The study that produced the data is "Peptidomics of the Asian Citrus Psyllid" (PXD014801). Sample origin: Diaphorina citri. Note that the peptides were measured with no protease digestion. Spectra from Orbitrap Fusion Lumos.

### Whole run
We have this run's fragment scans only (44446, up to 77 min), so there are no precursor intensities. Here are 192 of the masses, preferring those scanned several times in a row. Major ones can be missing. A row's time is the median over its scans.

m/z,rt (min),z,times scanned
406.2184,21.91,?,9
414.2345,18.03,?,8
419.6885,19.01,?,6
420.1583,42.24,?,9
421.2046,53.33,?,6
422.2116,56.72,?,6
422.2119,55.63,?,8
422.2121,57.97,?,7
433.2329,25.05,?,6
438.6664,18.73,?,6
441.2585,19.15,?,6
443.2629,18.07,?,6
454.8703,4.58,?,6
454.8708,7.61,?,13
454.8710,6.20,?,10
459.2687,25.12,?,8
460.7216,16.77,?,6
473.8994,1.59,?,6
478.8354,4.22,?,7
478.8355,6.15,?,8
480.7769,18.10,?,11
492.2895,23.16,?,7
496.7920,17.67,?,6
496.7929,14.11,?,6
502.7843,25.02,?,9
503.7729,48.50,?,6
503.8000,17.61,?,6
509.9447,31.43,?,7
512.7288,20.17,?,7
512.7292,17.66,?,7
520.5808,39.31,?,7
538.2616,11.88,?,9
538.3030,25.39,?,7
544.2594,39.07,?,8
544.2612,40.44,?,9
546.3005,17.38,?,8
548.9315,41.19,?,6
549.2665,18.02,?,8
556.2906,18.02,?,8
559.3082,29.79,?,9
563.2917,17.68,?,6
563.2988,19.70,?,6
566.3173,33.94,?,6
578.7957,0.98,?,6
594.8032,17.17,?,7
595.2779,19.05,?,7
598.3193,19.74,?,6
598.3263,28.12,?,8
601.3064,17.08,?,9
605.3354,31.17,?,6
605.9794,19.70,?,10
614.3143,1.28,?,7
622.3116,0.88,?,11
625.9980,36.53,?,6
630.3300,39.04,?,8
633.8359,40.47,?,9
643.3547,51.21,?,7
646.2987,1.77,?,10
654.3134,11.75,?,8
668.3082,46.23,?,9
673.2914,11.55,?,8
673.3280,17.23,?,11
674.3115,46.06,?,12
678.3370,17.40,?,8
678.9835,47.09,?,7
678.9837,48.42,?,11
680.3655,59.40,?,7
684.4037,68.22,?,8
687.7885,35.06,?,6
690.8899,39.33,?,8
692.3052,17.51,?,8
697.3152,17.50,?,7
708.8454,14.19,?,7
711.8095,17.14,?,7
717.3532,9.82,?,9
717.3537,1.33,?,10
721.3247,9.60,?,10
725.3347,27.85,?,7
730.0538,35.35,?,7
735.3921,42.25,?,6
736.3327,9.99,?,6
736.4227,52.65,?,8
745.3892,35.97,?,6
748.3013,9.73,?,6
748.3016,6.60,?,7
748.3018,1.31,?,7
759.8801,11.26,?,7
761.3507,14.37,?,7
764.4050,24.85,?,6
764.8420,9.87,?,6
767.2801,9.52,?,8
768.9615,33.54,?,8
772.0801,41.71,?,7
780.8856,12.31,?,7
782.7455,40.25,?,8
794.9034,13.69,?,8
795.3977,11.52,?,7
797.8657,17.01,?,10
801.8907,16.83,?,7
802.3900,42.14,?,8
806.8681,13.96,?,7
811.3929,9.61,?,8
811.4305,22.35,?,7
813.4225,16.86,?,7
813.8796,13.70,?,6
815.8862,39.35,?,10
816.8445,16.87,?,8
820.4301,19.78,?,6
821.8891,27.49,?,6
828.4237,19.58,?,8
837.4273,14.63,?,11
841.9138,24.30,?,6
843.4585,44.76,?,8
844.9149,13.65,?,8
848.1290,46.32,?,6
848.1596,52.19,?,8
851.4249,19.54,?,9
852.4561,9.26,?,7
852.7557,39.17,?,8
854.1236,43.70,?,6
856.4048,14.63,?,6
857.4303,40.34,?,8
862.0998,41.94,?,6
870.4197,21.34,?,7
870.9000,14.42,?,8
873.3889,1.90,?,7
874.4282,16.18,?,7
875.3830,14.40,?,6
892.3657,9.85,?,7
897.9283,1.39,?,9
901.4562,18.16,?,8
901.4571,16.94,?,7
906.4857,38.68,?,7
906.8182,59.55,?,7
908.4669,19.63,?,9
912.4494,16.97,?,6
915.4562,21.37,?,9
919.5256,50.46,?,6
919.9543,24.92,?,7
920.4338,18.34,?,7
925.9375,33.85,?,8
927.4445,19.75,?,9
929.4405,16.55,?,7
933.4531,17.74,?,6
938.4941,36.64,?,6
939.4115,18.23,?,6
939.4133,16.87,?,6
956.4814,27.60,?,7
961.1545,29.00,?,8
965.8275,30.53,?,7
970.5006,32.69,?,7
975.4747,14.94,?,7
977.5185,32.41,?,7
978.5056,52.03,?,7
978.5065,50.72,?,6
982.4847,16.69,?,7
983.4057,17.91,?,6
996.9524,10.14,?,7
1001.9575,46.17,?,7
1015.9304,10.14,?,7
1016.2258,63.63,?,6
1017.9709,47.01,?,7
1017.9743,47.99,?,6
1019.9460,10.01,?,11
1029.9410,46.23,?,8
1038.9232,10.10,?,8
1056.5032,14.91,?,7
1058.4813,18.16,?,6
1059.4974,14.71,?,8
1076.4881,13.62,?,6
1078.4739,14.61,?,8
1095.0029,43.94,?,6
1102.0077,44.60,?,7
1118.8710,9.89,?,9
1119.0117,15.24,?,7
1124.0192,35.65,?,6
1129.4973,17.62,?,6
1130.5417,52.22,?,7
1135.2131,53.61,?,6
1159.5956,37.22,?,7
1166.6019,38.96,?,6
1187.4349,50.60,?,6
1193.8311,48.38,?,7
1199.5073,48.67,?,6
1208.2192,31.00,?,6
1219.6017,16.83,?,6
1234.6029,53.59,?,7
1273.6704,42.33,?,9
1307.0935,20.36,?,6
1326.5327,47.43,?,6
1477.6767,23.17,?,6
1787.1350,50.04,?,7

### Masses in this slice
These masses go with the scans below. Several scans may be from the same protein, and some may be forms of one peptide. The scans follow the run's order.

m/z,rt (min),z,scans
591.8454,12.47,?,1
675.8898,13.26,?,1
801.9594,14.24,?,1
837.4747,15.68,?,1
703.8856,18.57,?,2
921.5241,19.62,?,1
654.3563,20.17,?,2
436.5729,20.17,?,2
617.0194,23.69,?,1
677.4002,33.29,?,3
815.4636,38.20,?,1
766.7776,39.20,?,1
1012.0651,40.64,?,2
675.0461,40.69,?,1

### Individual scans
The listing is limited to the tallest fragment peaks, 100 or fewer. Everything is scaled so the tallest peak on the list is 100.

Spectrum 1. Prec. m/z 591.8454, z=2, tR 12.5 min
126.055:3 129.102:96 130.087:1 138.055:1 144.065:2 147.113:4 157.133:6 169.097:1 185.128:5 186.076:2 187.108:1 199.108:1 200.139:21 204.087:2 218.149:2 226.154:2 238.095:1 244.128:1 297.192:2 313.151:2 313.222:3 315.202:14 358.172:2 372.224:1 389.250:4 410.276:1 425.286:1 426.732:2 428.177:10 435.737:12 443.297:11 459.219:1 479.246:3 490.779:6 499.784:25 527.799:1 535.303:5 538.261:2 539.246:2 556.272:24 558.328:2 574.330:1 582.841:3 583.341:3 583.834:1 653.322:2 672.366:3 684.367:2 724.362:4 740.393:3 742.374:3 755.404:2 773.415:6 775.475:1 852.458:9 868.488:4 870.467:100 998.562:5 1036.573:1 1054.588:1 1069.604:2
Annotated peaks:
ion	m/z
y1-H2O	129.10
y1-NH3	130.09
y1	147.11
a2	157.13
int. PA	169.10
b2	185.13
int. PT	199.11
y2-H2O	200.14
y2	218.15
int. KP	226.15
int. DK	244.13
y3-H2O	297.19
int. PTN	313.15
b3	313.22
y3	315.20
int. NDK	358.17
b4	410.28
y4-H2O	425.29
y8-H2O++	426.73
int. PTND	428.18
y8++	435.74
y4	443.30
int. TNDK	459.22
y9-H2O++	490.78
y9++	499.78
y10++	535.30
int. PTNDK	556.27
y5	558.33
p-H2O++	582.84
p-H2O++ isotope	583.34
int. PTNDKP	653.32
y6	672.37
b7	740.39
y7-H2O	755.40
y7	773.42
y8-H2O	852.46
b8	868.49
y8	870.47
y9	998.56
b10	1036.57
y10	1069.60
Top candidate: LAKPTNDKPAK [0.99]
Protein: Predicted GPI-anchored protein 58 (LOC103521595, A0A1S4EQ87)

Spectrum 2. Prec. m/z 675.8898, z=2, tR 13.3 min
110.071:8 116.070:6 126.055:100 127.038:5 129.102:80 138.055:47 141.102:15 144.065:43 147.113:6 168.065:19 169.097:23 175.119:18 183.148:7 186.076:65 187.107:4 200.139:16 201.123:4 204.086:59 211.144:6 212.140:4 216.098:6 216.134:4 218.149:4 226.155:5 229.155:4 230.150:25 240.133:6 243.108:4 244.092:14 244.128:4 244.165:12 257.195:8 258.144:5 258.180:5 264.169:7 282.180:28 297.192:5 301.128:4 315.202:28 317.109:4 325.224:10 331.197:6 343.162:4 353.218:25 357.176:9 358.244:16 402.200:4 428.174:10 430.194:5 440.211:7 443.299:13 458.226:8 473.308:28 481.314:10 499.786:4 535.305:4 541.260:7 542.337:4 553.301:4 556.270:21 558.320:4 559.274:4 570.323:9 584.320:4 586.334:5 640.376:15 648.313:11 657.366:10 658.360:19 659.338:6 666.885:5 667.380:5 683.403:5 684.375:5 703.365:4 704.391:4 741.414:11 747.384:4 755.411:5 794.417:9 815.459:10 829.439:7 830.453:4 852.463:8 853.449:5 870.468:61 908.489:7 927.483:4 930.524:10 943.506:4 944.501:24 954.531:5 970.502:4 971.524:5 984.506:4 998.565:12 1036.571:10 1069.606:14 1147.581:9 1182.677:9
Relative to scan 1, this peptide measures about 168.09 Da heavier. Shared peaks include that scan's y3, y4, y5, y8, y9, y9++, y10 and y10++. Shifted by that mass: scan 1's b2 to 353.22 (b4 here), b3 to 481.31 (b5 here), b7 to 908.49 (b9 here), b8 to 1036.57 (b10 here).
Annotated peaks:
ion	m/z
y1-H2O	129.10
a2	141.10
y1	147.11
b2	169.10
y2-H2O	200.14
y2-NH3	201.12
y2	218.15
b3-H2O	264.17
b3	282.18
y3-H2O	297.19
y3	315.20
a4	325.22
b4	353.22
y4	443.30
b5	481.31
y9++	499.79
y10++	535.31
int. PTNDK	556.27
y5	558.32
y12++	640.38
p-H2O++	666.89
p-NH3++	667.38
y7-H2O	755.41
y8-H2O	852.46
y8-NH3	853.45
y8	870.47
b9	908.49
y9	998.57
b10	1036.57
y10	1069.61
y11	1182.68
Top candidate: APLAKPTNDKPAK [0.99]
Protein: Predicted GPI-anchored protein 58 (LOC103521595, A0A1S4EQ87)

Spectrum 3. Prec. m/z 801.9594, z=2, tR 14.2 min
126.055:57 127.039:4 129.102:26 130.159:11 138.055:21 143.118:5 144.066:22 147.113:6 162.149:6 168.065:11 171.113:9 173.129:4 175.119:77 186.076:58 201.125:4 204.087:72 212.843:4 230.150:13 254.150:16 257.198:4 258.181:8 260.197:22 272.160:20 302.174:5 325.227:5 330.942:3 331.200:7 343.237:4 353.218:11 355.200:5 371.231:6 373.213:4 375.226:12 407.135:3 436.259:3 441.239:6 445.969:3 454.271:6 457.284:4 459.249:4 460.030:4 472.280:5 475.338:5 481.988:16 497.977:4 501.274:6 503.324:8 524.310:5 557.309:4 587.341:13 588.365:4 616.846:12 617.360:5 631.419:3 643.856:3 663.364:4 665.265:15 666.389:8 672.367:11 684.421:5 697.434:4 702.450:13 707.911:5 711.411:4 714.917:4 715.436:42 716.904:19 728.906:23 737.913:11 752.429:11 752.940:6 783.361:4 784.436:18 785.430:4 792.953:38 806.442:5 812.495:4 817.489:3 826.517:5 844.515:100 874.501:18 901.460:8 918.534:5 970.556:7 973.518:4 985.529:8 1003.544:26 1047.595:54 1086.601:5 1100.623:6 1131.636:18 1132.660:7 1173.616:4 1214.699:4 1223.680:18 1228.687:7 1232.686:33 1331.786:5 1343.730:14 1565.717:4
Annotated peaks:
ion	m/z
y1-H2O	129.10
a2	143.12
y1	147.11
b2	171.11
b3-H2O	254.15
y2	260.20
b3	272.16
int. TVT	302.17
a4	343.24
b4-H2O	353.22
b4	371.23
y3	375.23
b5-H2O	454.27
b5	472.28
y4	503.32
y10-H2O++	557.31
y11++	616.85
y5	631.42
b13-H2O++	663.36
y12++	666.39
b13++	672.37
y6	702.45
y13-H2O++	707.91
b7-H2O	711.41
y13++	716.90
b14++	728.91
y14++	752.43
p-H2O++	792.95
y7	817.49
y8	874.50
b9	901.46
y9-H2O	985.53
y9	1003.54
y10	1131.64
b12	1228.69
y11	1232.69
b13	1343.73
Top candidate: VATVTKEGDAKKDLK [0.99]
Protein: Predicted GPI-anchored protein 58 (LOC103521595, A0A1S4EQ87)

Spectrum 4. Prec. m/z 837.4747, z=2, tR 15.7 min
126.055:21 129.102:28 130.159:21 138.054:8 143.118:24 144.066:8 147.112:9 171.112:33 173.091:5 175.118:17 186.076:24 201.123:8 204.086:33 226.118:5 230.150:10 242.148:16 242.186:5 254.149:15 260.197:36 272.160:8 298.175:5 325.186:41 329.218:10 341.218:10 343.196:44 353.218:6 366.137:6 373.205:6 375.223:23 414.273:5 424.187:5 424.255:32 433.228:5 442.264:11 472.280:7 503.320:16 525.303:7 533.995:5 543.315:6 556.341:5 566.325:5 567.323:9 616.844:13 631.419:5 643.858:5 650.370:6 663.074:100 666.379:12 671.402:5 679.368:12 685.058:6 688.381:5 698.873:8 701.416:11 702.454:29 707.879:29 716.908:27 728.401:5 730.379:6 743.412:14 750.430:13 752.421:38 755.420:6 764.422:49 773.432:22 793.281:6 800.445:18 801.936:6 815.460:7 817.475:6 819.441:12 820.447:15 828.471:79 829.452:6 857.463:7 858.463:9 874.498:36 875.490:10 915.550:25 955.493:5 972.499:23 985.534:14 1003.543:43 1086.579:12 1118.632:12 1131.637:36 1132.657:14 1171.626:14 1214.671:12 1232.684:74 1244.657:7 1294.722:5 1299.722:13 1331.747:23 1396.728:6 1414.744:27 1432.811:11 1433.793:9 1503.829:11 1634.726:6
Relative to scan 3, the neutral mass is about 71.03 Da heavier. The peaks in common include that scan's y8, y9, y10, y11, y11++, y12++, y13++ and y14++. Moved by the same mass: that scan's b2 to 242.15 (b3 here), b3 to 343.20 (b4 here), b4 to 442.26 (b5 here), b5 to 543.32 (b6 here), b9 to 972.50 (b10 here).
Annotated peaks:
ion	m/z
y1-H2O	129.10
a2	143.12
y1	147.11
b2	171.11
int. AT	173.09
int. TV	201.12
int. TK	230.15
b3	242.15
y2-H2O	242.19
int. VAT-H2O	254.15
y2	260.20
int. VAT	272.16
b4-H2O	325.19
int. VTK	329.22
b4	343.20
int. ATVT	373.21
y3	375.22
a5	414.27
b5-H2O	424.26
b5	442.26
y4	503.32
b6-H2O	525.30
b6	543.32
y10++	566.33
y11++	616.84
y5	631.42
b13++	650.37
y12++	666.38
b7	671.40
b14-H2O++	698.87
y6	702.45
b14++	707.88
y13++	716.91
y14-H2O++	743.41
y14++	752.42
b15-H2O++	755.42
b15++	764.42
b8	800.45
y7	817.48
p-H2O++	828.47
b9	857.46
y8	874.50
b10	972.50
y9-H2O	985.53
y9	1003.54
y10	1131.64
b12	1171.63
y11-H2O	1214.67
y11	1232.68
b13	1299.72
y12	1331.75
b14-H2O	1396.73
b14	1414.74
y13	1432.81
y14	1503.83
Top candidate: AVATVTKEGDAKKDLK [0.99]
Protein: Predicted GPI-anchored protein 58 (LOC103521595, A0A1S4EQ87)

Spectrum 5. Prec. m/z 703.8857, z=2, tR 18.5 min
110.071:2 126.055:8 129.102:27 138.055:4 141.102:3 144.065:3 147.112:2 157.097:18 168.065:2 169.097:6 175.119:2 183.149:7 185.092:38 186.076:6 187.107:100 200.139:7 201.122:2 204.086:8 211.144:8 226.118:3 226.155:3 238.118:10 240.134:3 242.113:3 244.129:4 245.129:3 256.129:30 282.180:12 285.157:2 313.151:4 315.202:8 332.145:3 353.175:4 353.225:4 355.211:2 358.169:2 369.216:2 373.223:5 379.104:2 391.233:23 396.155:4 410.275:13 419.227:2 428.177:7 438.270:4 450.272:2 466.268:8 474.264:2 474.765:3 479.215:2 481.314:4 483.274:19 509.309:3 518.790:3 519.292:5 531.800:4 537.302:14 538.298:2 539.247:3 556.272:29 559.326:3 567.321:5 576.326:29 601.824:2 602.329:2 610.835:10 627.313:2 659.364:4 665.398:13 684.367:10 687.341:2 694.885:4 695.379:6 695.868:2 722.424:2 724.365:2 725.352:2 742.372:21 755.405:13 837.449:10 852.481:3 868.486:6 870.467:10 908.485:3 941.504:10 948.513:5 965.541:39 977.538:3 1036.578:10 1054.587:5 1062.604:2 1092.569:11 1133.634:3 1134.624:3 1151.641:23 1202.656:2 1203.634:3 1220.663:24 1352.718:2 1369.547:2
Annotated peaks:
ion	m/z
a2	157.10
y2-H2O	169.10
int. PL-CO	183.15
b2	185.09
y2	187.11
int. AK	200.14
int. PL	211.14
int. KP	226.16
b3-H2O	238.12
int. DK	244.13
b3	256.13
int. APL	282.18
int. PTN	313.15
y3	315.20
int. NDK	358.17
int. PLAK	410.28
int. PTND	428.18
a5	438.27
int. PAPLA	450.27
b5	466.27
a6	509.31
y10-H2O++	518.79
b6-H2O	519.29
b6	537.30
int. PTNDK	556.27
y11-H2O++	567.32
y11++	576.33
b12-H2O++	601.82
b12-H2O++ isotope	602.33
b12++	610.84
y6-H2O	627.31
b13++	659.36
b7	665.40
p-H2O++	694.89
y7-H2O	724.37
y7-NH3	725.35
y7	742.37
y8	870.47
y9	941.50
b10	977.54
y10-H2O	1036.58
y10	1054.59
b11	1092.57
y11-H2O	1133.63
y11-NH3	1134.62
y11	1151.64
b12-H2O	1202.66
b12-NH3	1203.63
b12	1220.66
Top candidate: SPAPLAKPTNDKPA [0.99]
Protein: Predicted GPI-anchored protein 58 (LOC103521595, A0A1S4EQ87)

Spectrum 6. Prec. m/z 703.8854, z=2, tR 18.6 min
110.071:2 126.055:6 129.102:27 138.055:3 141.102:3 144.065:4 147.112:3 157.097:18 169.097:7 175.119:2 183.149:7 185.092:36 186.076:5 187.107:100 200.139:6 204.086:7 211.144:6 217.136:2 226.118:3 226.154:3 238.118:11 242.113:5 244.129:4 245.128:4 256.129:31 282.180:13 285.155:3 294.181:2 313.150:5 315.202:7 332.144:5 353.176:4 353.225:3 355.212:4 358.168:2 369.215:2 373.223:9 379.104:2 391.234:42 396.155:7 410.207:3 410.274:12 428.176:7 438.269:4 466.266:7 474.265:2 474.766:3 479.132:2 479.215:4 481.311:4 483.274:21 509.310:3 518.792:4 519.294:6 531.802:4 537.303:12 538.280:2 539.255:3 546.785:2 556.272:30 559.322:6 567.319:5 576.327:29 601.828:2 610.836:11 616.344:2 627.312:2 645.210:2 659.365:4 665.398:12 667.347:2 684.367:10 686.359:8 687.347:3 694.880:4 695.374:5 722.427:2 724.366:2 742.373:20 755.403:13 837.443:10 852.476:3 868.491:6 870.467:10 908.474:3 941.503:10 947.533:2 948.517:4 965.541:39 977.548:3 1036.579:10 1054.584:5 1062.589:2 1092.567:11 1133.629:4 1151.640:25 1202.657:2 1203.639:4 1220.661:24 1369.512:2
Same precursor as scan 5 and at about the same time. The peaks in common include scan 5's y2, y3, y7, y8, y9, y10, y11 and y11++.
Annotated peaks:
ion	m/z
a2	157.10
y2-H2O	169.10
int. PL-CO	183.15
b2	185.09
y2	187.11
int. AK	200.14
int. PL	211.14
int. KP	226.15
b3-H2O	238.12
int. DK	244.13
b3	256.13
int. APL	282.18
int. PTN	313.15
y3	315.20
int. PLAK	410.27
int. PTND	428.18
a5	438.27
b5	466.27
a6	509.31
y10-H2O++	518.79
b6-H2O	519.29
b6	537.30
b11++	546.79
int. PTNDK	556.27
y11-H2O++	567.32
y11++	576.33
b12-H2O++	601.83
b12++	610.84
y6-H2O	627.31
b13++	659.37
b7	665.40
p-H2O++	694.88
p-NH3++	695.37
y7-H2O	724.37
y7	742.37
y8	870.47
y9	941.50
b10	977.55
y10-H2O	1036.58
y10	1054.58
b11	1092.57
y11-H2O	1133.63
y11	1151.64
b12-H2O	1202.66
b12-NH3	1203.64
b12	1220.66
Top candidate: SPAPLAKPTNDKPA [0.99]
Protein: Predicted GPI-anchored protein 58 (LOC103521595, A0A1S4EQ87)

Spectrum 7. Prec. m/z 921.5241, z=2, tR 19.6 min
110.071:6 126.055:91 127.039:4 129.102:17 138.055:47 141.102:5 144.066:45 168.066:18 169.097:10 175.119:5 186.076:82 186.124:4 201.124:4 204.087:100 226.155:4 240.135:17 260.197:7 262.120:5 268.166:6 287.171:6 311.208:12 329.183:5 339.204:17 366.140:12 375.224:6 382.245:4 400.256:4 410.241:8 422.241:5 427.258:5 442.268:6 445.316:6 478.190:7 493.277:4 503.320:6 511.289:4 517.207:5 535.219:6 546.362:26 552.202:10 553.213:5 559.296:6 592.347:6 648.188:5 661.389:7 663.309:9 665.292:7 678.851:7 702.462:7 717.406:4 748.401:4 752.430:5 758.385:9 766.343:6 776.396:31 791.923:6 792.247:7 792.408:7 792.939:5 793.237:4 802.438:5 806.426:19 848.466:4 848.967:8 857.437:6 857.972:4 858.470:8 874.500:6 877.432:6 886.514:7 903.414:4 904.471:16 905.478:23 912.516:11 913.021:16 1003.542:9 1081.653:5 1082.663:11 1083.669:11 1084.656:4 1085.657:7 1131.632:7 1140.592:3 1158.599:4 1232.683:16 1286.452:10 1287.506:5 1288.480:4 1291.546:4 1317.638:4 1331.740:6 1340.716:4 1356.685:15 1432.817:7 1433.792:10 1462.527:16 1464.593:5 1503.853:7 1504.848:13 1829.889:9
Relative to scan 4, this peptide measures about 168.10 Da heavier. The peaks in common include scan 4's y8, y9, y10, y11, y12, y13, y14 and y14++. Shifted by that mass, divided by the ion's charge: that scan's b2 to 339.20 (b4 here), b3 to 410.24 (b5 here), b4 to 511.29 (b6 here), b10 to 1140.59 (b12 here), b14++ to 791.92 (b16++ here).
Annotated peaks:
ion	m/z
y1-H2O	129.10
a2	141.10
b2	169.10
b3	240.14
y2	260.20
a4	311.21
b4	339.20
y3	375.22
a5	382.25
b5	410.24
b6-H2O	493.28
y4	503.32
b6	511.29
b7-H2O	592.35
y6	702.46
y14++	752.43
b16++	791.92
b17++	848.47
b17++ isotope	848.97
y8	874.50
p-H2O++	912.52
p-NH3++	913.02
y9	1003.54
y10	1131.63
b12	1140.59
y11	1232.68
y12	1331.74
y13	1432.82
y14	1503.85
y14 isotope	1504.85
Top candidate: APAVATVTKEGDAKKDLK [0.99]
Protein: Predicted GPI-anchored protein 58 (LOC103521595, A0A1S4EQ87)

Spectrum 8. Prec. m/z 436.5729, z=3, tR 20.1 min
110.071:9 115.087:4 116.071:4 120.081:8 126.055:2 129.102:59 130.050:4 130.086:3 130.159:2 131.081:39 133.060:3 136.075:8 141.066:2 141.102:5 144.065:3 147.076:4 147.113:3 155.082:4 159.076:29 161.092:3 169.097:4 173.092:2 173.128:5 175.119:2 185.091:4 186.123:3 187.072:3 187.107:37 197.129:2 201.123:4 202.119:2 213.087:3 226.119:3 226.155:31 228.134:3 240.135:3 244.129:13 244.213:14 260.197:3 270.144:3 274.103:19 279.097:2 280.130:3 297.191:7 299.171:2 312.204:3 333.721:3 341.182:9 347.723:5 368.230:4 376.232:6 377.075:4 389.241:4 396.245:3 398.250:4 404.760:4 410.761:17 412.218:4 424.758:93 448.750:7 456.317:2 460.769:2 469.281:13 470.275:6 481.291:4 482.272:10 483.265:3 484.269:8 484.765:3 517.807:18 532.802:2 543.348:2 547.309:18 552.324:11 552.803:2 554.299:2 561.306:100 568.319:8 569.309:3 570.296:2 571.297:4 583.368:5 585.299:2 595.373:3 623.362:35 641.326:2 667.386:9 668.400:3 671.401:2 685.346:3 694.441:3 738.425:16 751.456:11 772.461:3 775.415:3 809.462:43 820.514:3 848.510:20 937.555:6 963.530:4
Annotated peaks:
ion	m/z
a2	131.08
b2-H2O	141.07
int. PG	155.08
b2	159.08
y2-H2O	169.10
int. DP-CO	185.09
int. AD	187.07
y2	187.11
int. DP	213.09
y3-H2O	226.12
int. PK	226.16
y3	244.13
b3	274.10
int. PKA	297.19
y4	341.18
int. PKAA	368.23
int. AAVR	398.25
y5	412.22
b9++	448.75
y10-NH3++	460.77
y10++	469.28
b10++	484.27
y11++	517.81
b12++	561.31
y6	568.32
b7	641.33
y7	667.39
y8	738.43
y9	809.46
y10	937.56
Top candidate: SADPKAAVRAPGPA [0.99]
Protein: Predicted GPI-anchored protein 58 (LOC103521595, A0A1S4EQ87)

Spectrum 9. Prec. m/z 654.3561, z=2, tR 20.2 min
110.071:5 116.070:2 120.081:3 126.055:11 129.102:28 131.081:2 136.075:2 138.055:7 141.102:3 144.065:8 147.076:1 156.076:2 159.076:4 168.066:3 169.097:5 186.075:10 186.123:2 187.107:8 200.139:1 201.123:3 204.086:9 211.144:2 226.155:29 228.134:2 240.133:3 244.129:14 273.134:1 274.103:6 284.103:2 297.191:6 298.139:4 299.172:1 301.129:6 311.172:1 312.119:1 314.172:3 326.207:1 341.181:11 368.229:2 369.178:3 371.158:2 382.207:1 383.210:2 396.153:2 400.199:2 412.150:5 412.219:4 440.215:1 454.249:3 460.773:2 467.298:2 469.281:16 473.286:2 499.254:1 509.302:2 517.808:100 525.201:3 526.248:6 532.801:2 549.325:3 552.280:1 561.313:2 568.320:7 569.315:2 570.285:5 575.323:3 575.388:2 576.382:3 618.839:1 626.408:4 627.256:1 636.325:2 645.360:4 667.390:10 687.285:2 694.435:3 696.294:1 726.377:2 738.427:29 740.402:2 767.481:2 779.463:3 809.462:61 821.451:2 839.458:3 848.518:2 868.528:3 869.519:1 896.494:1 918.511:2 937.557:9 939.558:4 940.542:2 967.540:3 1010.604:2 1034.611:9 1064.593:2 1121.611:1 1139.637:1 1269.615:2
Same neutral mass as scan 8, in a different charge state and at about the same time. The peaks in common include scan 8's y5, y6, y7, y8, y9, y10, y10++ and y11++.
Annotated peaks:
ion	m/z
a2	131.08
b2	159.08
y2-H2O	169.10
y2	187.11
int. KA	200.14
int. PK	226.16
y3	244.13
b3	274.10
int. PKA	297.19
y4	341.18
int. PKAA	368.23
b4	371.16
y5	412.22
y10-NH3++	460.77
int. PKAAV	467.30
y10++	469.28
b5	499.25
y11-NH3++	509.30
y11++	517.81
b11++	532.80
b6-H2O	552.28
b12++	561.31
y6	568.32
b6	570.29
y12++	575.32
p-H2O++	645.36
y7	667.39
y8	738.43
b8	740.40
y9	809.46
b9	896.49
y10	937.56
b10	967.54
y11	1034.61
b11	1064.59
b12	1121.61
Top candidate: SADPKAAVRAPGPA [0.99]
Protein: Predicted GPI-anchored protein 58 (LOC103521595, A0A1S4EQ87)

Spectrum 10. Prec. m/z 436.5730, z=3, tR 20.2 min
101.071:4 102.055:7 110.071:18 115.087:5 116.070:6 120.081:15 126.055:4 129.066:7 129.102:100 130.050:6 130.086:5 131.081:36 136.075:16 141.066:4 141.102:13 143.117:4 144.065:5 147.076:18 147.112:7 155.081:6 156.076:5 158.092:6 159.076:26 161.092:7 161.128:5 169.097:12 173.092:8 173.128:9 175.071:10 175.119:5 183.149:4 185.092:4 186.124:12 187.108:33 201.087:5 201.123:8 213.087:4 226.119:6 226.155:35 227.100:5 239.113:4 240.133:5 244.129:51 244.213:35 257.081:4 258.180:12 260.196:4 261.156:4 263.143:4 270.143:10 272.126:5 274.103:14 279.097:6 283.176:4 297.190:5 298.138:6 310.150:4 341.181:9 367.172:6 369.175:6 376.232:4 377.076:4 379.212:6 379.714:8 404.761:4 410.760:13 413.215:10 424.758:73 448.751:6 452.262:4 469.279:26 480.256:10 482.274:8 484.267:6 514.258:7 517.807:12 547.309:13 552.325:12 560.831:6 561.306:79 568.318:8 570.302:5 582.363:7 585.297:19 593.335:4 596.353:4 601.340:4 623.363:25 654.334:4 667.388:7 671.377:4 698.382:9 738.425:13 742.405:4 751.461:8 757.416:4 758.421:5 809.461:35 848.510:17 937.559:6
The same precursor as scan 8 and at about the same time. Recurring here: scan 8's y4, y6, y7, y8, y9, y10, y10++ and y11++.
Annotated peaks:
ion	m/z
a2	131.08
b2-H2O	141.07
b2	159.08
y2-H2O	169.10
y2	187.11
y3-H2O	226.12
y3	244.13
b3	274.10
int. PKA	297.19
y4	341.18
b9++	448.75
y10++	469.28
b10++	484.27
y11++	517.81
b12++	561.31
y6	568.32
y7	667.39
y8	738.43
y9	809.46
y10	937.56
Top candidate: SADPKAAVRAPGPA [0.99]
Protein: Predicted GPI-anchored protein 58 (LOC103521595, A0A1S4EQ87)

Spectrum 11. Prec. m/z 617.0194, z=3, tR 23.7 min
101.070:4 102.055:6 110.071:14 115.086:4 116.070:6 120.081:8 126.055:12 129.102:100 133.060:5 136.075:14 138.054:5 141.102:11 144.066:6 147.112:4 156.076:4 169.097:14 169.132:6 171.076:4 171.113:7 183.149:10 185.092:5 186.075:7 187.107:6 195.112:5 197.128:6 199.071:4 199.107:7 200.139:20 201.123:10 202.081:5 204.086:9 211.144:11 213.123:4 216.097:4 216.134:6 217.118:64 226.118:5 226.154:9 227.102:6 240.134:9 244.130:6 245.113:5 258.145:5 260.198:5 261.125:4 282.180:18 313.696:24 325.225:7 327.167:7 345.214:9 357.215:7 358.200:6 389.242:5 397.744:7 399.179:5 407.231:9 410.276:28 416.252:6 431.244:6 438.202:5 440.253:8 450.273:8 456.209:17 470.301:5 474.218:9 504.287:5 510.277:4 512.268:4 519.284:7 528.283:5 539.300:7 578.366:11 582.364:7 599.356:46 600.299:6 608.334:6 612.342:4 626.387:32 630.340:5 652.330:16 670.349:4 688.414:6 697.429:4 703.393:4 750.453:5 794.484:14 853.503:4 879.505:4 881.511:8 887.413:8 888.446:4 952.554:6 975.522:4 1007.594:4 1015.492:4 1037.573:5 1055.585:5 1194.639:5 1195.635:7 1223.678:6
Annotated peaks:
ion	m/z
a1	102.06
b2-H2O	199.07
y2-H2O	199.11
y2	217.12
int. VAS-H2O	240.13
int. VAS	258.15
int. APL	282.18
y6++	313.70
int. PVK	325.23
b3-H2O	327.17
y3	345.21
y8++	397.74
int. PLAK	410.28
y4	416.25
b8-H2O++	440.25
int. PAPLA	450.27
b4-H2O	456.21
b4	474.22
b10-H2O++	519.28
b10++	528.28
int. PAPLAK	578.37
int. PVKVAS	582.36
b12++	612.34
y6	626.39
b6-H2O	652.33
b6	670.35
y14++	688.41
y7	697.43
y8	794.48
b8-H2O	879.51
y9	881.51
y10	952.55
b10-H2O	1037.57
b10	1055.59
b12	1223.68
Top candidate: ESKEPVKVASPAPLAKPT [0.99]
Protein: Predicted GPI-anchored protein 58 (LOC103521595, A0A1S4EQ87)

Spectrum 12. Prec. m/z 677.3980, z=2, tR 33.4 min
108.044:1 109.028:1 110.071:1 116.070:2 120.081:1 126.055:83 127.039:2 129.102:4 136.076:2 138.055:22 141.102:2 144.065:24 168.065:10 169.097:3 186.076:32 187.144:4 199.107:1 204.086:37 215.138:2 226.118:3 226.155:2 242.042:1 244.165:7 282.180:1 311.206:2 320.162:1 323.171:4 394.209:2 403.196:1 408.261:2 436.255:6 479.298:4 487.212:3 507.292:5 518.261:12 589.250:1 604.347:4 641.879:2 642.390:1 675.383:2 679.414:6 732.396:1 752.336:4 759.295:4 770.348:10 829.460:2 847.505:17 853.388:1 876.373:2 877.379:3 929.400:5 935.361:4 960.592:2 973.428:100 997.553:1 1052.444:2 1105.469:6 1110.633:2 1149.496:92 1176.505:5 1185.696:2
Annotated peaks:
ion	m/z
y1-H2O	129.10
a2	141.10
b2	169.10
b3	226.12
y2-H2O	226.16
y2	244.17
b4	323.17
b5	394.21
a6	479.30
b6	507.29
b7	604.35
y14++	641.88
b8	675.38
y7	679.41
b10	829.46
y9	847.51
y10	960.59
b12	997.55
b13	1110.63
y13	1185.70
Top candidate: APGPALPAPGPALPK [0.90]
Protein: Predicted GPI-anchored protein 58 (LOC103521595, A0A1S4EQ87)

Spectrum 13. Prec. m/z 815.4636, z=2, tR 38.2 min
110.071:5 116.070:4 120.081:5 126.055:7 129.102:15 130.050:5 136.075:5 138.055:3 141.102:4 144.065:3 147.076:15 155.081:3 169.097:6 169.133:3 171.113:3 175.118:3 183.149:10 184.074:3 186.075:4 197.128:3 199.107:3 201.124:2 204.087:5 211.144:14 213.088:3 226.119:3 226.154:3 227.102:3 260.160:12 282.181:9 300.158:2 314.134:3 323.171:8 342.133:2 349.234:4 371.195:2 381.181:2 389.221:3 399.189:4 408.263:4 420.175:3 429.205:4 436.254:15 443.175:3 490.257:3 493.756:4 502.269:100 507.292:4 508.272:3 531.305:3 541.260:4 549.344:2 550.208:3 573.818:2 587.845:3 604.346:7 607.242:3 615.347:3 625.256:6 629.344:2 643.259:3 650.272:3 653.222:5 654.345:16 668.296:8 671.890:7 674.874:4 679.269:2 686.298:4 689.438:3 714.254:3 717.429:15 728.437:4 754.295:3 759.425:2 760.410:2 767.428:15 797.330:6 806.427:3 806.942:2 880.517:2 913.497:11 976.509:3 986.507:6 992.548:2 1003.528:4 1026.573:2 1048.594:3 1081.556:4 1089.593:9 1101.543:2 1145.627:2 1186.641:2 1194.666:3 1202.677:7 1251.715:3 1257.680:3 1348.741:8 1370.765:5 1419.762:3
Annotated peaks:
ion	m/z
y1-NH3	130.05
y1	147.08
a2	183.15
b2	211.14
int. APG	226.12
y2	260.16
b3	282.18
int. PAPG	323.17
a5	408.26
b5	436.25
int. PKEDA	541.26
b7	604.35
b13++	629.34
int. PKEDAL	654.35
y13++	674.87
a8	689.44
b8	717.43
p-NH3++	806.94
y8	913.50
y9	1026.57
b12	1186.64
y11	1194.67
b13	1257.68
y13	1348.74
b14	1370.77
Top candidate: LPAPGPALPKEDALLQ [0.99]
Protein: Predicted GPI-anchored protein 58 (LOC103521595, A0A1S4EQ87)

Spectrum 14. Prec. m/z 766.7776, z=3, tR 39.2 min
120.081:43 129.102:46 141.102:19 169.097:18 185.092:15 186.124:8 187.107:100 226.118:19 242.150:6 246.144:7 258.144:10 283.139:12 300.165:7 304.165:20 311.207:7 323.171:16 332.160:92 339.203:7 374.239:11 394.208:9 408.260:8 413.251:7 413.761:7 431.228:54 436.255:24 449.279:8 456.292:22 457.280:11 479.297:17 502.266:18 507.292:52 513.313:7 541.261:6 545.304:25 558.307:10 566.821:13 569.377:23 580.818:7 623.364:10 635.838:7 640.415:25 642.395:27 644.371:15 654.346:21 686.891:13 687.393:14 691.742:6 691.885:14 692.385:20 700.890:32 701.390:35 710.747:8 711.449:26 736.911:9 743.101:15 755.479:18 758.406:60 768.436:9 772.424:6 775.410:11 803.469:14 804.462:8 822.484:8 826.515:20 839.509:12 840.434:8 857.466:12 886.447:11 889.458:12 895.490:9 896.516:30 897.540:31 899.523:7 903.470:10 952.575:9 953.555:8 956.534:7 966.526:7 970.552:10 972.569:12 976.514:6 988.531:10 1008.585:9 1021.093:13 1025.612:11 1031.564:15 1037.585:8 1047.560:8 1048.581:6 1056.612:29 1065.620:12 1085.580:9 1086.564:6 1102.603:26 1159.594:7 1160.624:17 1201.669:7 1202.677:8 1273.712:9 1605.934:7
Annotated peaks:
ion	m/z
a2	141.10
b2	169.10
y2	187.11
b3	226.12
int. ALG	242.15
y3	258.14
b4	323.17
int. GPAL	339.20
b5	394.21
y9++	413.76
int. PGPAL	436.26
y10++	449.28
y5	457.28
a6	479.30
b6	507.29
y11++	513.31
int. PKEDA	541.26
b12++	580.82
y7	642.40
int. PKEDAL	654.35
y21+++	691.74
b14-H2O++	692.39
b14++	701.39
y22+++	710.75
b15++	736.91
y23+++	743.10
y8	755.48
b16++	772.42
y9	826.52
y18++	896.52
y10	897.54
b10	976.51
y11-NH3	1008.59
b21++	1021.09
y11	1025.61
b11	1047.56
b22++	1056.61
y22++	1065.62
b12	1160.62
b13	1273.71
Top candidate: APGPALPKEDALLQAALGKKAAPA [0.99]
Protein: Predicted GPI-anchored protein 58 (LOC103521595, A0A1S4EQ87)

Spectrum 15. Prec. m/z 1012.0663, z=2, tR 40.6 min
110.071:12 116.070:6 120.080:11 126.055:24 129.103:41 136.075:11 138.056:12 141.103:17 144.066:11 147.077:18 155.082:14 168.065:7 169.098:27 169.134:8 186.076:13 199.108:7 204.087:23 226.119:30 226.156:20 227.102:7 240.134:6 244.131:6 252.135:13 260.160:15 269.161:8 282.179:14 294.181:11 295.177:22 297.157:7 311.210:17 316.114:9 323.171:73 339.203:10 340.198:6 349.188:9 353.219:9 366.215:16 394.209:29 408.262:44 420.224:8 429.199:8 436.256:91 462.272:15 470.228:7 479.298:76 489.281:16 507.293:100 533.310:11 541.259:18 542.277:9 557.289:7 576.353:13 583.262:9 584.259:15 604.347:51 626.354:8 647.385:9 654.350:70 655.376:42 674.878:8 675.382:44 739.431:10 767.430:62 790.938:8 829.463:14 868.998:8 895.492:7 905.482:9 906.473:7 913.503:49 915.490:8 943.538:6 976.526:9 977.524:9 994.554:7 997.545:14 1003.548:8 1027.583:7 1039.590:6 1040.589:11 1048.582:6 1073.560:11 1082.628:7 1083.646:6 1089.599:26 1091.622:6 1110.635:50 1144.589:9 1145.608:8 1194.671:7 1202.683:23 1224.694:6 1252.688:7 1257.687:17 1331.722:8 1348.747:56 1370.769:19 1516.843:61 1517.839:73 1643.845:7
Relative to scan 13, the neutral mass is about 393.21 Da heavier. Recurring here: scan 13's y1, y2, y8, y11, y13 and y13++. Moved by the same mass: scan 13's b2 to 604.35 (b7 here), b3 to 675.38 (b8 here), b5 to 829.46 (b10 here), b7 to 997.55 (b12 here), b8 to 1110.64 (b13 here).
Annotated peaks:
ion	m/z
a2	141.10
y1	147.08
b2	169.10
b3	226.12
int. PGP	252.14
y2	260.16
int. PAL	282.18
a4	295.18
int. EDA	316.11
b4	323.17
int. GPAL	339.20
int. ALPA	353.22
a5	366.22
b5	394.21
int. PAPGP	420.22
int. EDAL	429.20
int. PGPAL	436.26
int. PKED	470.23
a6	479.30
b6-H2O	489.28
b6	507.29
int. PGPALP	533.31
int. PKEDA	541.26
y5-NH3	542.28
a7	576.35
b7	604.35
y12++	626.35
a8	647.39
int. PKEDAL	654.35
y13++	674.88
b8	675.38
b10	829.46
y8-H2O	895.49
y8	913.50
b12	997.55
p-NH3++	1003.55
b13	1110.64
y11	1194.67
y13-NH3	1331.72
y13	1348.75
y15	1516.84
y15 isotope	1517.84
Top candidate: APGPALPAPGPALPKEDALLQ [0.99]
Protein: Predicted GPI-anchored protein 58 (LOC103521595, A0A1S4EQ87)

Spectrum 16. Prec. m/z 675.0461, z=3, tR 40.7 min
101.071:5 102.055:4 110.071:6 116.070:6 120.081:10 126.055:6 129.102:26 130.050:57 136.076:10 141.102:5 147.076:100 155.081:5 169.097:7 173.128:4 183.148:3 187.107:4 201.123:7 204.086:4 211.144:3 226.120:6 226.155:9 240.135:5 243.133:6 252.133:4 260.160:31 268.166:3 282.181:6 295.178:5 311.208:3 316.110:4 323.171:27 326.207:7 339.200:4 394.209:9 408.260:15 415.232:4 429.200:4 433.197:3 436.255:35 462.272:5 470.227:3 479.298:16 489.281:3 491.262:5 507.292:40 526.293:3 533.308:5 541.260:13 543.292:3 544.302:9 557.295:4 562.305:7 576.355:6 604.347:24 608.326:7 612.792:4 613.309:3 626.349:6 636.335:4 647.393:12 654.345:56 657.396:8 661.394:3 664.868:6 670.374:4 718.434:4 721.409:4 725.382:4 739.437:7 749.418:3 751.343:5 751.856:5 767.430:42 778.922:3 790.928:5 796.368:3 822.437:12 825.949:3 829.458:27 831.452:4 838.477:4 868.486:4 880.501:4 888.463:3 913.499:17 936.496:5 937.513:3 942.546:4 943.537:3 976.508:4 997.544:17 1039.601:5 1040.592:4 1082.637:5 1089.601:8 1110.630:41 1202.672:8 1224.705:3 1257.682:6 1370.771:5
The same neutral mass as scan 15, in a different charge state and at about the same time. Recurring here: scan 15's b7, b10, b12, b13, y1, y2, y8 and y12++.
Annotated peaks:
ion	m/z
immonium Q	101.07
immonium E	102.06
y1-NH3	130.05
a2	141.10
y1	147.08
int. PG	155.08
b2	169.10
int. LP-CO	183.15
int. LP	211.14
b3	226.12
int. PK	226.16
y2-NH3	243.13
int. PGP	252.13
y2	260.16
int. PAL	282.18
a4	295.18
b4	323.17
int. GPAL	339.20
b5	394.21
int. EDAL	429.20
int. PGPAL	436.26
int. PKED	470.23
a6	479.30
b6-H2O	489.28
int. PAPGPA	491.26
b6	507.29
int. PGPALP	533.31
int. PKEDA	541.26
b7	604.35
y12++	626.35
int. PKEDAL	654.35
b18++	825.95
b10	829.46
y8	913.50
b12	997.54
a13	1082.64
b13	1110.63
Top candidate: APGPALPAPGPALPKEDALLQ [0.99]
Protein: Predicted GPI-anchored protein 58 (LOC103521595, A0A1S4EQ87)

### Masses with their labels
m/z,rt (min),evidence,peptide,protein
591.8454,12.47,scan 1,LAKPTNDKPAK,Predicted GPI-anchored protein 58 (A0A1S4EQ87)
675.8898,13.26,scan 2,APLAKPTNDKPAK,Predicted GPI-anchored protein 58 (A0A1S4EQ87)
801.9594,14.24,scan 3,VATVTKEGDAKKDLK,Predicted GPI-anchored protein 58 (A0A1S4EQ87)
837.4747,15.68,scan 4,AVATVTKEGDAKKDLK,Predicted GPI-anchored protein 58 (A0A1S4EQ87)
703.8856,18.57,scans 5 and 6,SPAPLAKPTNDKPA,Predicted GPI-anchored protein 58 (A0A1S4EQ87)
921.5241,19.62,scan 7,APAVATVTKEGDAKKDLK,Predicted GPI-anchored protein 58 (A0A1S4EQ87)
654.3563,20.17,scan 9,SADPKAAVRAPGPA,Predicted GPI-anchored protein 58 (A0A1S4EQ87)
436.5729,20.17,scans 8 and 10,SADPKAAVRAPGPA,Predicted GPI-anchored protein 58 (A0A1S4EQ87)
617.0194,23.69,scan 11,ESKEPVKVASPAPLAKPT,Predicted GPI-anchored protein 58 (A0A1S4EQ87)
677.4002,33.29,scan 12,APGPALPAPGPALPK,Predicted GPI-anchored protein 58 (A0A1S4EQ87)
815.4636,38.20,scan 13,LPAPGPALPKEDALLQ,Predicted GPI-anchored protein 58 (A0A1S4EQ87)
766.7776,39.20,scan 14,APGPALPKEDALLQAALGKKAAPA,Predicted GPI-anchored protein 58 (A0A1S4EQ87)
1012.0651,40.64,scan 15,APGPALPAPGPALPKEDALLQ,Predicted GPI-anchored protein 58 (A0A1S4EQ87)
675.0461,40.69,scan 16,APGPALPAPGPALPKEDALLQ,Predicted GPI-anchored protein 58 (A0A1S4EQ87)

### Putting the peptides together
- Scans 1, 2, 3, 4, 5, 6, 7, 8, 9, 10, 11, 12, 13, 14, 15 and 16: 12 peptides of Predicted GPI-anchored protein 58 (LOC103521595, A0A1S4EQ87). These scans cover residues 73-154 of its 163 residues.